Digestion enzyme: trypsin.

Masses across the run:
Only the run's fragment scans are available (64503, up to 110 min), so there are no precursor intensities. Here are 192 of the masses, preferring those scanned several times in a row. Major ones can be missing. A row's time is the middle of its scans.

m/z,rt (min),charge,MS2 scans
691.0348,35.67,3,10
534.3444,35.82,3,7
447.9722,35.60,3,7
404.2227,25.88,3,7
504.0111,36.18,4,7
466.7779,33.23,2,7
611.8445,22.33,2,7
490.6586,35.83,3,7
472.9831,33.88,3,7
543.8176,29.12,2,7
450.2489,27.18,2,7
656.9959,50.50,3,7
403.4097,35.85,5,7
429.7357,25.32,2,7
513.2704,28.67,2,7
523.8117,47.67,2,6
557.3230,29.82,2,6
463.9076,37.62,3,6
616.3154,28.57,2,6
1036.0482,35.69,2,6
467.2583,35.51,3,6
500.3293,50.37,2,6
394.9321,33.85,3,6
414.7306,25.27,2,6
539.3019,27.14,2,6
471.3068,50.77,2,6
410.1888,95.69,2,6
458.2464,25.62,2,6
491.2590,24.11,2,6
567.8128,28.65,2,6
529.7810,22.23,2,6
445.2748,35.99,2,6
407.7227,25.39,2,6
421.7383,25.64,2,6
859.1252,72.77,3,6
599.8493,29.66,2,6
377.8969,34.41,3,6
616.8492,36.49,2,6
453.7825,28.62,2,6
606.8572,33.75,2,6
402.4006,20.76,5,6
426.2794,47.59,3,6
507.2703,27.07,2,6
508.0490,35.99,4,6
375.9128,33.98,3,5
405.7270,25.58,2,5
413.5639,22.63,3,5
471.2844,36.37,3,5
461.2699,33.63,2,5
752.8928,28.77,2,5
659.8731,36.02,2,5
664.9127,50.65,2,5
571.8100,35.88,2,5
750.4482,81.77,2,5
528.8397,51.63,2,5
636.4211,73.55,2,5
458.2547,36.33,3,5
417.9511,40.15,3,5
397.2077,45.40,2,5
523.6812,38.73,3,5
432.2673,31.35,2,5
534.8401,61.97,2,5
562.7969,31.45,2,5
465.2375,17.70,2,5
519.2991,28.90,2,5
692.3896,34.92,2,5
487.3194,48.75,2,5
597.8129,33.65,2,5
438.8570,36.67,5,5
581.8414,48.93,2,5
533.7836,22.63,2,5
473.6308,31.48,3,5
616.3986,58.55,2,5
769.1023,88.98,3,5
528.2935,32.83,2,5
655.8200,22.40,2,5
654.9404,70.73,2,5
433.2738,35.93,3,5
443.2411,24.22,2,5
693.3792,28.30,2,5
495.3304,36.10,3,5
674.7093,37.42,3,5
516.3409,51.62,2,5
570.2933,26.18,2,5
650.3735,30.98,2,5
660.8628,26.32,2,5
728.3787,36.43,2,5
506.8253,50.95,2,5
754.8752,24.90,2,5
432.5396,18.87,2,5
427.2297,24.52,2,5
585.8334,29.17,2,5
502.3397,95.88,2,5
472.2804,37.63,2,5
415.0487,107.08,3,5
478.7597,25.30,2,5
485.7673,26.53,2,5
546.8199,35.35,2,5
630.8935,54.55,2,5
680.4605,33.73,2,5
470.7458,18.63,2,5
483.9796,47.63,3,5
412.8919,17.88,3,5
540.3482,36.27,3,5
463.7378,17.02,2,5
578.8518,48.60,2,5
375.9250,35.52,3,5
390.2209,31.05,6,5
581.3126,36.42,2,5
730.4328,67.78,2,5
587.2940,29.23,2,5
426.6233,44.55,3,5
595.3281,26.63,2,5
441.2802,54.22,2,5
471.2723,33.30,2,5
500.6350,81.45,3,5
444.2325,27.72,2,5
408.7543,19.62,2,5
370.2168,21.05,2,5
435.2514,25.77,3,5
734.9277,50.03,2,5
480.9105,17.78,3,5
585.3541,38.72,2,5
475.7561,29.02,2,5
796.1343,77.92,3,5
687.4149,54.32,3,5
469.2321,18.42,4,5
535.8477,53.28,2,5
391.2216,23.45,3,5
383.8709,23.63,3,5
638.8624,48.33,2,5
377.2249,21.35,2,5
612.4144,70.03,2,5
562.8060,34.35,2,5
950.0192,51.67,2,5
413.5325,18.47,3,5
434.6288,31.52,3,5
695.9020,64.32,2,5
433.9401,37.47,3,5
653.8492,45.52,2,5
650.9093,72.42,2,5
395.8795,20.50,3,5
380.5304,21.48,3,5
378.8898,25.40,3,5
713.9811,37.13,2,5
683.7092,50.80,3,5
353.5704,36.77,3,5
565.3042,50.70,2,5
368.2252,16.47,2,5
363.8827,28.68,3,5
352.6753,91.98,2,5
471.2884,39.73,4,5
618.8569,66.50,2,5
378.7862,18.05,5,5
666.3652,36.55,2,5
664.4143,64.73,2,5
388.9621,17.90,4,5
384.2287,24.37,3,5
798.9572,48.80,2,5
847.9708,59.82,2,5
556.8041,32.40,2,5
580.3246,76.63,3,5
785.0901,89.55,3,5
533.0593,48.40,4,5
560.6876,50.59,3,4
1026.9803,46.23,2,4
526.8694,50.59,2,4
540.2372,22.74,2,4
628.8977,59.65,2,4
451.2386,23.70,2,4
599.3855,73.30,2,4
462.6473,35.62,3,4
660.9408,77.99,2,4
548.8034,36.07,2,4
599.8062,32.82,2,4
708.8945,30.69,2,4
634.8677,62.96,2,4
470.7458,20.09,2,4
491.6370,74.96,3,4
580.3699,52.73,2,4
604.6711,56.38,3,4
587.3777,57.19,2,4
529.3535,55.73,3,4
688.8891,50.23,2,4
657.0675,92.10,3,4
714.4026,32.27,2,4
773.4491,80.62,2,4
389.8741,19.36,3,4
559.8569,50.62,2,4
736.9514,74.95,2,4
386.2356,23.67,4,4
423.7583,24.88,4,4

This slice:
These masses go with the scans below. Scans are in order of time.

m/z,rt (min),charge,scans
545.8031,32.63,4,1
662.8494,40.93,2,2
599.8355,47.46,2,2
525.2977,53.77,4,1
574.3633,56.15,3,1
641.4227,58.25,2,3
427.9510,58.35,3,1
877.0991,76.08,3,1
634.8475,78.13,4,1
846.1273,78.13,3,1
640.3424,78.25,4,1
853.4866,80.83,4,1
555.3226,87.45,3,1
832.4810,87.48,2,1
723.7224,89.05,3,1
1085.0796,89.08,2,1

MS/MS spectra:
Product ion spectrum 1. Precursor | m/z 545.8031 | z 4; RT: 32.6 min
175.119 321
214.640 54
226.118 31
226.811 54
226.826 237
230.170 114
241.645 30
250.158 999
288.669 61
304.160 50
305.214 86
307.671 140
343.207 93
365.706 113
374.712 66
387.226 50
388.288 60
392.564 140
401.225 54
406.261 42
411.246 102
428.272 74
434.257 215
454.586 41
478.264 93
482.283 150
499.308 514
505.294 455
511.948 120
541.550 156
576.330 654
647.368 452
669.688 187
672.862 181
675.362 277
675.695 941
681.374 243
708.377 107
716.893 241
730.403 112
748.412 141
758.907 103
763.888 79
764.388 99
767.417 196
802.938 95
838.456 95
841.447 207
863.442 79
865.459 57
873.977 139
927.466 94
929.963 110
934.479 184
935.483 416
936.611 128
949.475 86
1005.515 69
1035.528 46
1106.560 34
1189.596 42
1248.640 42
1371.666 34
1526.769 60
Candidates:
  (+304.21)-EAAATAGEK(+304.21)EDAPRR: 99%
Ion assignments:
- 175.119: y1
- 428.272: y3
- 214.640: y3^2
- 499.308: y4
- 250.158: y4^2
- 307.671: y5^2
- 392.564: y7^3
- 681.374: y9^2
- 454.586: y9^3
- 716.893: y10^2
- 478.264: y10^3
- 767.417: y11^2
- 511.948: y11^3
- 802.938: y12^2
- 838.456: y13^2
- 873.977: y14^2
- 434.257: b1
- 505.294: b2
- 576.330: b3
- 647.368: b4
- 748.412: b5
- 1005.515: b8
- 841.447: b11^2
- 411.246: y3-17
- 482.283: y4-17
- 241.645: y4-17^2
- 672.862: y9-17^2
- 708.377: y10-17^2
- 758.907: y11-17^2
- 865.459: y14-17^2
- 730.403: b5-18
- 406.261: a1
- 541.550: precursor-17^4
- 305.214: whole tag

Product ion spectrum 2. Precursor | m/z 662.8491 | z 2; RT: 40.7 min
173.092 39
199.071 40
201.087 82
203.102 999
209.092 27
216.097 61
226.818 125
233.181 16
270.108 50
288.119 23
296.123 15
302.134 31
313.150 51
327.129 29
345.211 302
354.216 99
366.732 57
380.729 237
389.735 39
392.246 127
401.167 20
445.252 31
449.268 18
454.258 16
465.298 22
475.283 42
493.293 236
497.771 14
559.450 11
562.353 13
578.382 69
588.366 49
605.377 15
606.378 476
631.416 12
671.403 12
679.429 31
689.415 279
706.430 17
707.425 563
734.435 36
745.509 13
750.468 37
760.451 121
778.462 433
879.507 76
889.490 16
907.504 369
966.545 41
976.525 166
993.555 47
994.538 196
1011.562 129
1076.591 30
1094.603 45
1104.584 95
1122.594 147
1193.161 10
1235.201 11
Candidates:
  (+304.21)-STLTAESQPS: 99%
Ion assignments:
- 203.102: y2
- 392.246: b1
- 493.293: b2
- 606.378: b3
- 707.425: b4
- 778.462: b5
- 907.504: b6
- 994.538: b7
- 1122.594: b8
- 313.150: y3-18
- 401.167: y4-17
- 475.283: b2-18
- 588.366: b3-18
- 689.415: b4-18
- 760.451: b5-18
- 889.490: b6-18
- 976.525: b7-18
- 1104.584: b8-18
- 465.298: a2
- 578.382: a3
- 679.429: a4
- 750.468: a5
- 879.507: a6
- 966.545: a7
- 1094.603: a8
- 173.092: TA internal
- 201.087: AE internal
- 216.097: SQ internal
- 270.108: AES-18 internal
- 288.119: AES internal
- 302.134: TAE internal

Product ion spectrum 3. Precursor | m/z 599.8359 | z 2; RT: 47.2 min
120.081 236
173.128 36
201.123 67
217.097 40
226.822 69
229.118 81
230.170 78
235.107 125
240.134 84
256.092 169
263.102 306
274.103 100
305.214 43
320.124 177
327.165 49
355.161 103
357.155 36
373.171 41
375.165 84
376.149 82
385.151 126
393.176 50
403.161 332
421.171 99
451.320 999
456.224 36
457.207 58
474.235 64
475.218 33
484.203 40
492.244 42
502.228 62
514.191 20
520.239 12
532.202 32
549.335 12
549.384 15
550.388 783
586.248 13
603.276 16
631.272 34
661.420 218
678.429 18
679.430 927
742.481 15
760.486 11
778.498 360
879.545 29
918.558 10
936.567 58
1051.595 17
Candidates:
  FDGTVEVK(+304.21): 99%
Ion assignments:
- 451.320: y1
- 550.388: y2
- 679.430: y3
- 778.498: y4
- 879.545: y5
- 936.567: y6
- 1051.595: y7
- 263.102: b2
- 320.124: b3
- 421.171: b4
- 520.239: b5
- 661.420: y3-18
- 760.486: y4-18
- 918.558: y6-18
- 403.161: b4-18
- 502.228: b5-18
- 631.272: b6-18
- 235.107: a2
- 393.176: a4
- 492.244: a5
- 173.128: TV-28 internal
- 201.123: TV internal
- 229.118: VE internal
- 256.092: DGT-18 internal
- 274.103: DGT internal
- 373.171: DGTV internal
- 120.081: immonium F
- 305.214: whole tag

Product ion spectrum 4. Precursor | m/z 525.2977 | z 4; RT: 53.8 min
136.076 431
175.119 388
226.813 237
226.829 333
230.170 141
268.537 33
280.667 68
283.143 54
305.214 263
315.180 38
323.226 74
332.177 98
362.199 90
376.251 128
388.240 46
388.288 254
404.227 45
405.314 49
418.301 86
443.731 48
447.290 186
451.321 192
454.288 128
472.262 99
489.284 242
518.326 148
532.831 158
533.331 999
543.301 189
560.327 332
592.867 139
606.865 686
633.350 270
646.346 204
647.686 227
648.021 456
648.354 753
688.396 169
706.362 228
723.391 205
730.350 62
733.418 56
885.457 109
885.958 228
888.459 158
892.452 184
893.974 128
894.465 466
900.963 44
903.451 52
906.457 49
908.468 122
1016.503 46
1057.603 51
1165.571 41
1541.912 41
Candidates:
  (+304.21)-AAADK(+304.21)FYYATGRR: 99%
Ion assignments:
- 175.119: y1
- 388.240: y3
- 489.284: y4
- 560.327: y5
- 280.667: y5^2
- 723.391: y6
- 362.199: y6^2
- 443.731: y7^2
- 733.418: y9^2
- 376.251: b1
- 447.290: b2
- 518.326: b3
- 633.350: b4
- 533.331: b5^2
- 606.865: b6^2
- 688.396: b7^2
- 472.262: y4-17
- 543.301: y5-17
- 706.362: y6-17
- 1016.503: y8-17
- 315.180: TGR internal
- 136.076: immonium Y
- 305.214: whole tag

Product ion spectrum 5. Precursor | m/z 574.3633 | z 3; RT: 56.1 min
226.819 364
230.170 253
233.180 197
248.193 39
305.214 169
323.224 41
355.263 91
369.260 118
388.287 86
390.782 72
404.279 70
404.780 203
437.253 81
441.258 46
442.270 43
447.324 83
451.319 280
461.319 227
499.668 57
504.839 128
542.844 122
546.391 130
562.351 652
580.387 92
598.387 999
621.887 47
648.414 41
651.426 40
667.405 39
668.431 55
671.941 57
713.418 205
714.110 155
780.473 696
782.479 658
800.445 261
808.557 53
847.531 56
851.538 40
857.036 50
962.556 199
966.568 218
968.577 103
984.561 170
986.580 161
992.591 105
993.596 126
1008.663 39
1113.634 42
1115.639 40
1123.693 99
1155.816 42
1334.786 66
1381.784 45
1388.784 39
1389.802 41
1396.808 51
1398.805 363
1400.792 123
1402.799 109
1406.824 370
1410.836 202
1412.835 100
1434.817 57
Candidates:
  (+304.21)-K(+304.21)AISN(+0.98)FK(+304.21): 99%
Ion assignments:
- 451.319: y1
- 598.387: y2
- 713.418: y3
- 800.445: y4
- 984.561: y6
- 369.260: b1^2
- 808.557: b2
- 404.780: b2^2
- 461.319: b3^2
- 1008.663: b4
- 504.839: b4^2
- 1123.693: b5
- 562.351: b5^2
- 966.568: y6-18
- 305.214: whole tag

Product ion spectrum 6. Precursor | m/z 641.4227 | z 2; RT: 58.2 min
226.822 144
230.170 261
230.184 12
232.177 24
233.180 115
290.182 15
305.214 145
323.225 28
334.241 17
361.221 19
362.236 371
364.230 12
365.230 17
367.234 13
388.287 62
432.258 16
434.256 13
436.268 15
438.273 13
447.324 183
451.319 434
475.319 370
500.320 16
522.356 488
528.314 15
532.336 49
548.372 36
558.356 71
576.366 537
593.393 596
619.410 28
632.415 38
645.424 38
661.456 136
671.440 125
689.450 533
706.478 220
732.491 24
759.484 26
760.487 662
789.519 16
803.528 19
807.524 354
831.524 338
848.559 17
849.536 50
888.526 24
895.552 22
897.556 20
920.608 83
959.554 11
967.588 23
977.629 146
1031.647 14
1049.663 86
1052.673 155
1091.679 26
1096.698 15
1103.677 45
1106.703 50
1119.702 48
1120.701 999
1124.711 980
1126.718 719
Candidates:
  (+304.21)-GITIAAK(+304.21): 99%
Ion assignments:
- 451.319: y1
- 522.356: y2
- 593.393: y3
- 706.478: y4
- 807.524: y5
- 920.608: y6
- 362.236: b1
- 475.319: b2
- 576.366: b3
- 689.450: b4
- 760.487: b5
- 831.524: b6
- 789.519: y5-18
- 558.356: b3-18
- 671.440: b4-18
- 334.241: a1
- 447.324: a2
- 548.372: a3
- 661.456: a4
- 732.491: a5
- 803.528: a6
- 632.415: precursor-18^2
- 305.214: whole tag

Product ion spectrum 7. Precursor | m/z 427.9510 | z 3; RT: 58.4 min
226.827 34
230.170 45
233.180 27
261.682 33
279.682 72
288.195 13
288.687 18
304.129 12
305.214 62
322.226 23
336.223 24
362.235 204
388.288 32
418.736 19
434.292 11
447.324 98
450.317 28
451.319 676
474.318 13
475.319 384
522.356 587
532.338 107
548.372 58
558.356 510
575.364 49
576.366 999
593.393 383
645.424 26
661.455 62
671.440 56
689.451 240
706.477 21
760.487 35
Same neutral mass as scan 6, in a different charge state and at about the same time. The peaks in common include that scan's b2, b3, b4, b5, y1, y2, y3 and y4.
Candidates:
  (+304.21)-GITIAAK(+304.21): 99%
Ion assignments:
- 451.319: y1
- 522.356: y2
- 261.682: y2^2
- 593.393: y3
- 706.477: y4
- 362.235: b1
- 475.319: b2
- 576.366: b3
- 689.451: b4
- 760.487: b5
- 434.292: y1-17
- 288.687: y3-17^2
- 558.356: b3-18
- 671.440: b4-18
- 447.324: a2
- 548.372: a3
- 661.455: a4
- 305.214: whole tag

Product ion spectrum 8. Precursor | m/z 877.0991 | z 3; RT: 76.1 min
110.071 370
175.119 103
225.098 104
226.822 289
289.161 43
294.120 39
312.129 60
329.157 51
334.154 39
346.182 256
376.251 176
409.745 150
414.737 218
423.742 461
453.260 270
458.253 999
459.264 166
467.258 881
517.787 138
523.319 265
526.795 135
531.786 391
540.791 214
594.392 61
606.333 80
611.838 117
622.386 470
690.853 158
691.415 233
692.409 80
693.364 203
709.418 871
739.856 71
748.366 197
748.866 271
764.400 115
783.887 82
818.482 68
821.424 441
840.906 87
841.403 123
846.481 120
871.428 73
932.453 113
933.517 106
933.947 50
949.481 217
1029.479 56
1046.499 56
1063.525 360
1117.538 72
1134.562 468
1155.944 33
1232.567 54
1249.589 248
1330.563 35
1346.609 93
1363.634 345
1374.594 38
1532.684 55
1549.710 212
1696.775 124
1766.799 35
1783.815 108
Candidates:
  (+304.21)-AFVSHSFWNDANQGASFIGNR: 99%
Ion assignments:
- 175.119: y1
- 289.161: y2
- 346.182: y3
- 459.264: y4
- 606.333: y5
- 693.364: y6
- 764.400: y7
- 821.424: y8
- 949.481: y9
- 1063.525: y10
- 1134.562: y11
- 1249.589: y12
- 1363.634: y13
- 1549.710: y14
- 1696.775: y15
- 1783.815: y16
- 376.251: b1
- 523.319: b2
- 622.386: b3
- 709.418: b4
- 846.481: b5
- 423.742: b5^2
- 933.517: b6
- 467.258: b6^2
- 540.791: b7^2
- 690.853: b9^2
- 748.366: b10^2
- 783.887: b11^2
- 840.906: b12^2
- 329.157: y3-17
- 932.453: y9-17
- 1046.499: y10-17
- 1117.538: y11-17
- 1232.567: y12-17
- 1346.609: y13-17
- 1532.684: y14-17
- 414.737: b5-18^2
- 458.253: b6-18^2
- 531.786: b7-18^2
- 739.856: b10-17^2
- 594.392: a3
- 818.482: a5
- 871.428: precursor-17^3
- 225.098: SH internal
- 294.120: SHS-18 internal
- 312.129: SHS internal
- 334.154: FW internal
- 110.071: immonium H
- 748.866: b10^2+i
- 841.403: b12^2+i

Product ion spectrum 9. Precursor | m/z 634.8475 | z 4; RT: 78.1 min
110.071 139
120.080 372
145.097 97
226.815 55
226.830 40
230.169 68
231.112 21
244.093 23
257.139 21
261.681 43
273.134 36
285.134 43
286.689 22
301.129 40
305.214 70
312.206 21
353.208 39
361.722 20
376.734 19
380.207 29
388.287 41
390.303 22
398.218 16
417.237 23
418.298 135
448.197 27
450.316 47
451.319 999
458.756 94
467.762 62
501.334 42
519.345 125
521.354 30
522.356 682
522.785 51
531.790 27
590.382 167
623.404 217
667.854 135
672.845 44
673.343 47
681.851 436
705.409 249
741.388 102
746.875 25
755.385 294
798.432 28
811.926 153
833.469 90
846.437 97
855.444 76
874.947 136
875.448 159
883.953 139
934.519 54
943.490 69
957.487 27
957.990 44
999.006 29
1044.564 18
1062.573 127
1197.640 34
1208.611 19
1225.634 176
Candidates:
  (+304.21)-LTADQTQYHFLSGFTAK(+304.21): 99%
Ion assignments:
- 451.319: y1
- 522.356: y2
- 261.681: y2^2
- 623.404: y3
- 312.206: y3^2
- 673.343: y15^3
- 418.298: b1
- 519.345: b2
- 590.382: b3
- 705.409: b4
- 833.469: b5
- 934.519: b6
- 1062.573: b7
- 1225.634: b8
- 681.851: b9^2
- 755.385: b10^2
- 811.926: b11^2
- 855.444: b12^2
- 883.953: b13^2
- 957.487: b14^2
- 376.734: y4-18^2
- 501.334: b2-18
- 1044.564: b7-18
- 1208.611: b8-17
- 672.845: b9-18^2
- 746.875: b10-17^2
- 846.437: b12-18^2
- 874.947: b13-18^2
- 875.448: b13-17^2
- 999.006: b15-18^2
- 390.303: a1
- 1197.640: a8
- 244.093: DQ internal
- 257.139: HF-28 internal
- 273.134: YH-28 internal
- 285.134: HF internal
- 301.129: YH internal
- 398.218: HFL internal
- 448.197: YHF internal
- 110.071: immonium H
- 120.080: immonium F
- 305.214: whole tag
- 957.990: b14^2+i

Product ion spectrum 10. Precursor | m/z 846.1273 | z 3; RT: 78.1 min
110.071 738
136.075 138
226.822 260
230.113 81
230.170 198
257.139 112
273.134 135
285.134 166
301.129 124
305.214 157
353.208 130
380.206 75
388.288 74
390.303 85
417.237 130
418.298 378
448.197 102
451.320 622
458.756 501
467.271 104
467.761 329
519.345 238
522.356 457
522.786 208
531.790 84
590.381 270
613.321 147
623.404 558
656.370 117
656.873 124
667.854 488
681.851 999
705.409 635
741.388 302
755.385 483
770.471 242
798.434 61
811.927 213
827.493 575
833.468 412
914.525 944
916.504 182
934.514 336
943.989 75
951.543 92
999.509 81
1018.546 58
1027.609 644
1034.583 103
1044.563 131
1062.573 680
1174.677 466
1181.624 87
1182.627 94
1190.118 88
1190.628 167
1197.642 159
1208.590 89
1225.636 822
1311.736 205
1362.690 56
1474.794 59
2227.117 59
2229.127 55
Same neutral mass as scan 9, at another charge and at about the same time. The peaks in common include scan 9's b7, b8, b9^2, b10^2, b11^2, y1, y2 and y3.
Candidates:
  (+304.21)-LTADQTQYHFLSGFTAK(+304.21): 99%
Ion assignments:
- 451.320: y1
- 522.356: y2
- 623.404: y3
- 770.471: y4
- 827.493: y5
- 914.525: y6
- 1027.609: y7
- 1174.677: y8
- 1311.736: y9
- 656.370: y9^2
- 1474.794: y10
- 418.298: b1
- 519.345: b2
- 590.381: b3
- 705.409: b4
- 833.468: b5
- 934.514: b6
- 1062.573: b7
- 1225.636: b8
- 1362.690: b9
- 681.851: b9^2
- 755.385: b10^2
- 811.927: b11^2
- 1044.563: b7-18
- 390.303: a1
- 1034.583: a7
- 1197.642: a8
- 230.113: QT internal
- 257.139: HF-28 internal
- 273.134: YH-28 internal
- 285.134: HF internal
- 301.129: YH internal
- 448.197: YHF internal
- 110.071: immonium H
- 136.075: immonium Y
- 305.214: whole tag
- 656.873: y9^2+i

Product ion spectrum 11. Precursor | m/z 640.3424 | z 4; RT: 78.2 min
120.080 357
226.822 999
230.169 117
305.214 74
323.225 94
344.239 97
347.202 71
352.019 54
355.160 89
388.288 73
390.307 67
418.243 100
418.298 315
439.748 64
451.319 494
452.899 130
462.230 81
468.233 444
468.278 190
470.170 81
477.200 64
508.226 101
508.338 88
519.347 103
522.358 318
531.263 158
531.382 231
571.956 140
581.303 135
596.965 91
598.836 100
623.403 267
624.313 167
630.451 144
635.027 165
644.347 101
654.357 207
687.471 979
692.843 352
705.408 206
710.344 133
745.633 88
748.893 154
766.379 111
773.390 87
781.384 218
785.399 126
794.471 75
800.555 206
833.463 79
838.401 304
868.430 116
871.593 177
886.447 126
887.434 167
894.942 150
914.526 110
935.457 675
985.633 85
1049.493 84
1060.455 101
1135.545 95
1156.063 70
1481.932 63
Candidates: no confident match

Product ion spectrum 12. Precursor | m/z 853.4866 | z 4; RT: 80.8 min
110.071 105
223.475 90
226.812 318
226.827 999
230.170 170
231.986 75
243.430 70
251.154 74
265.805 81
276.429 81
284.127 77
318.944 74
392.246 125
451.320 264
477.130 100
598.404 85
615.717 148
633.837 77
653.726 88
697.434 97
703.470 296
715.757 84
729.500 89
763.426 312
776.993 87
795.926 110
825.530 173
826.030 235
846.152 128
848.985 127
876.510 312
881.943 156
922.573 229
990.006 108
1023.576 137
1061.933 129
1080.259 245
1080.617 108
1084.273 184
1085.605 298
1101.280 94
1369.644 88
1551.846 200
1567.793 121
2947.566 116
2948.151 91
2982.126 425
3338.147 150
Candidates:
  (+304.21)-SGQSVIFNESVDHGPFPLAQLK(+304.21)K(+304.21): 99%
Ion assignments:
- 451.320: y1
- 598.404: y5^2
- 703.470: y7^2
- 825.530: y9^2
- 922.573: y11^2
- 653.726: y12^3
- 715.757: y14^3
- 392.246: b1
- 763.426: b5
- 876.510: b6
- 1023.576: b7
- 1567.793: b12
- 848.985: precursor-18^4
- 110.071: immonium H
- 826.030: y9^2+i

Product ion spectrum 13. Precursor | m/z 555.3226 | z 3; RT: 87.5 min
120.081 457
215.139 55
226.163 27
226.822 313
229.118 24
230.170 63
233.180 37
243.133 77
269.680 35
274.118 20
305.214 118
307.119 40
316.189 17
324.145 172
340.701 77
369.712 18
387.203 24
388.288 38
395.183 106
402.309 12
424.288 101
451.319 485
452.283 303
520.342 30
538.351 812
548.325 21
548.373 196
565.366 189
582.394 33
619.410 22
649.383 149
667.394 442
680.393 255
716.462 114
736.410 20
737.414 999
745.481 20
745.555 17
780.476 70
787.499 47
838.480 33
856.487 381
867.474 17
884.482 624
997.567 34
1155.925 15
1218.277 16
Candidates:
  (+304.21)-FLDGFLESK(+304.21): 99%
Ion assignments:
- 451.319: y1
- 226.163: y1^2
- 538.351: y2
- 269.680: y2^2
- 667.394: y3
- 780.476: y4
- 452.283: b1
- 565.366: b2
- 680.393: b3
- 737.414: b4
- 884.482: b5
- 997.567: b6
- 520.342: y2-18
- 649.383: y3-18
- 424.288: a1
- 856.487: a5
- 215.139: LE-28 internal
- 229.118: LD internal
- 243.133: LE internal
- 120.081: immonium F
- 305.214: whole tag

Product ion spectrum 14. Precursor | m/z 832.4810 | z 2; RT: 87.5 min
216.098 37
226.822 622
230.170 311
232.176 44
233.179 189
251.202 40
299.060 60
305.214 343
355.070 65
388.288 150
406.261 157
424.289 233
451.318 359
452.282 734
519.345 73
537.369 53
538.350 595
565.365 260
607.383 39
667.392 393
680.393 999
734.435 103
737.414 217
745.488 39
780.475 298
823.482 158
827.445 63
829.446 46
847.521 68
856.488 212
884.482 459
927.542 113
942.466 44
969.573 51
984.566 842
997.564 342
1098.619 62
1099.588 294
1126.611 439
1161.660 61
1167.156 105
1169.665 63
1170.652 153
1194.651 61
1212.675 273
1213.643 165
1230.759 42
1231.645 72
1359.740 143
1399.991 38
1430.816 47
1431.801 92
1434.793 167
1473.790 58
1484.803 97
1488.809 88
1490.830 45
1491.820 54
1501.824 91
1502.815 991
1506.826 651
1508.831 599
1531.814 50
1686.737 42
Same neutral mass as scan 13, in a different charge state and at about the same time. Shared peaks include that scan's b3, b4, b5, b6, y1, y2, y3 and y4.
Candidates:
  (+304.21)-FLDGFLESK(+304.21): 99%
Ion assignments:
- 451.318: y1
- 538.350: y2
- 667.392: y3
- 780.475: y4
- 927.542: y5
- 984.566: y6
- 1099.588: y7
- 1212.675: y8
- 452.282: b1
- 565.365: b2
- 680.393: b3
- 737.414: b4
- 884.482: b5
- 997.564: b6
- 1126.611: b7
- 1213.643: b8
- 424.289: a1
- 537.369: a2
- 856.488: a5
- 969.573: a6
- 1098.619: a7
- 305.214: whole tag

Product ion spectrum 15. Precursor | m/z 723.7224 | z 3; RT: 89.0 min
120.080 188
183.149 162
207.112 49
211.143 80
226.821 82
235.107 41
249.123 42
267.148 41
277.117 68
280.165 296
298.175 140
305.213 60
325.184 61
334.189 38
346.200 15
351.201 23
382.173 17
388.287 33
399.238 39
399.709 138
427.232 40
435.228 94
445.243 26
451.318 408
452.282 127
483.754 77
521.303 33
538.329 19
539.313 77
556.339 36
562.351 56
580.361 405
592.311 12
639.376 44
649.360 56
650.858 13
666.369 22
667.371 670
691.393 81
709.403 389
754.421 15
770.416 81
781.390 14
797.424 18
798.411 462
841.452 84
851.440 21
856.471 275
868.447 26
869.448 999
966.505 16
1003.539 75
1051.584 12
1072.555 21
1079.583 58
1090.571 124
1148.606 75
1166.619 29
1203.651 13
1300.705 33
Candidates:
  (+304.21)-FSQMAPISFFEEK(+304.21): 99%
Ion assignments:
- 451.318: y1
- 580.361: y2
- 709.403: y3
- 856.471: y4
- 1003.539: y5
- 1090.571: y6
- 1203.651: y7
- 1300.705: y8
- 650.858: y8^2
- 452.282: b1
- 539.313: b2
- 667.371: b3
- 798.411: b4
- 869.448: b5
- 966.505: b6
- 1079.583: b7
- 1166.619: b8
- 562.351: y2-18
- 691.393: y3-18
- 346.200: y3-18^2
- 1072.555: y6-18
- 521.303: b2-18
- 649.360: b3-18
- 781.390: b4-17
- 851.440: b5-18
- 1148.606: b8-18
- 639.376: a3
- 770.416: a4
- 841.452: a5
- 1051.584: a7
- 183.149: PI-28 internal
- 207.112: SF-28 internal
- 211.143: PI internal
- 235.107: SF internal
- 249.123: FE-28 internal
- 277.117: FE internal
- 280.165: PIS-18 internal
- 298.175: PIS internal
- 382.173: SFF internal
- 445.243: PISF internal
- 592.311: PISFF internal
- 120.080: immonium F
- 305.213: whole tag

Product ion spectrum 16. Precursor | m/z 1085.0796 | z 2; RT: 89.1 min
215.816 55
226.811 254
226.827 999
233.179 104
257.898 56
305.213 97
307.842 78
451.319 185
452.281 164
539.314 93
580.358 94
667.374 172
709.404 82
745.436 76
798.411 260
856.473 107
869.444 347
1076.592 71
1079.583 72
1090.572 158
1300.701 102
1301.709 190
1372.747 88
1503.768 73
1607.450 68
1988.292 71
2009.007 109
Same neutral mass as scan 15, at another charge and at about the same time. Recurring here: that scan's b5, b7, y1, y2, y3, y4, y6 and y8.
Candidates:
  (+304.21)-FSQMAPISFFEEK(+304.21): 99%
Ion assignments:
- 451.319: y1
- 580.358: y2
- 709.404: y3
- 856.473: y4
- 1090.572: y6
- 1300.701: y8
- 452.281: b1
- 539.314: b2
- 667.374: b3
- 798.411: b4
- 869.444: b5
- 1079.583: b7
- 305.213: whole tag

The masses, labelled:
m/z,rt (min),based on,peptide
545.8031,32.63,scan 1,(+304.21)-EAAATAGEK(+304.21)EDAPRR
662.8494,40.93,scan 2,(+304.21)-STLTAESQPS
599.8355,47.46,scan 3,FDGTVEVK(+304.21)
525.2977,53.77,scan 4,(+304.21)-AAADK(+304.21)FYYATGRR
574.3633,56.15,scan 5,(+304.21)-K(+304.21)AISN(+0.98)FK(+304.21)
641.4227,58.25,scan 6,(+304.21)-GITIAAK(+304.21)
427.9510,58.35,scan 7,(+304.21)-GITIAAK(+304.21)
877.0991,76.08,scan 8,(+304.21)-AFVSHSFWNDANQGASFIGNR
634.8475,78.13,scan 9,(+304.21)-LTADQTQYHFLSGFTAK(+304.21)
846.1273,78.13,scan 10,(+304.21)-LTADQTQYHFLSGFTAK(+304.21)
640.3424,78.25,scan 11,unknown
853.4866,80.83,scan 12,(+304.21)-SGQSVIFNESVDHGPFPLAQLK(+304.21)K(+304.21)
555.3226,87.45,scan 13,(+304.21)-FLDGFLESK(+304.21)
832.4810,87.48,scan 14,(+304.21)-FLDGFLESK(+304.21)
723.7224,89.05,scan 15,(+304.21)-FSQMAPISFFEEK(+304.21)
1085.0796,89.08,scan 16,(+304.21)-FSQMAPISFFEEK(+304.21)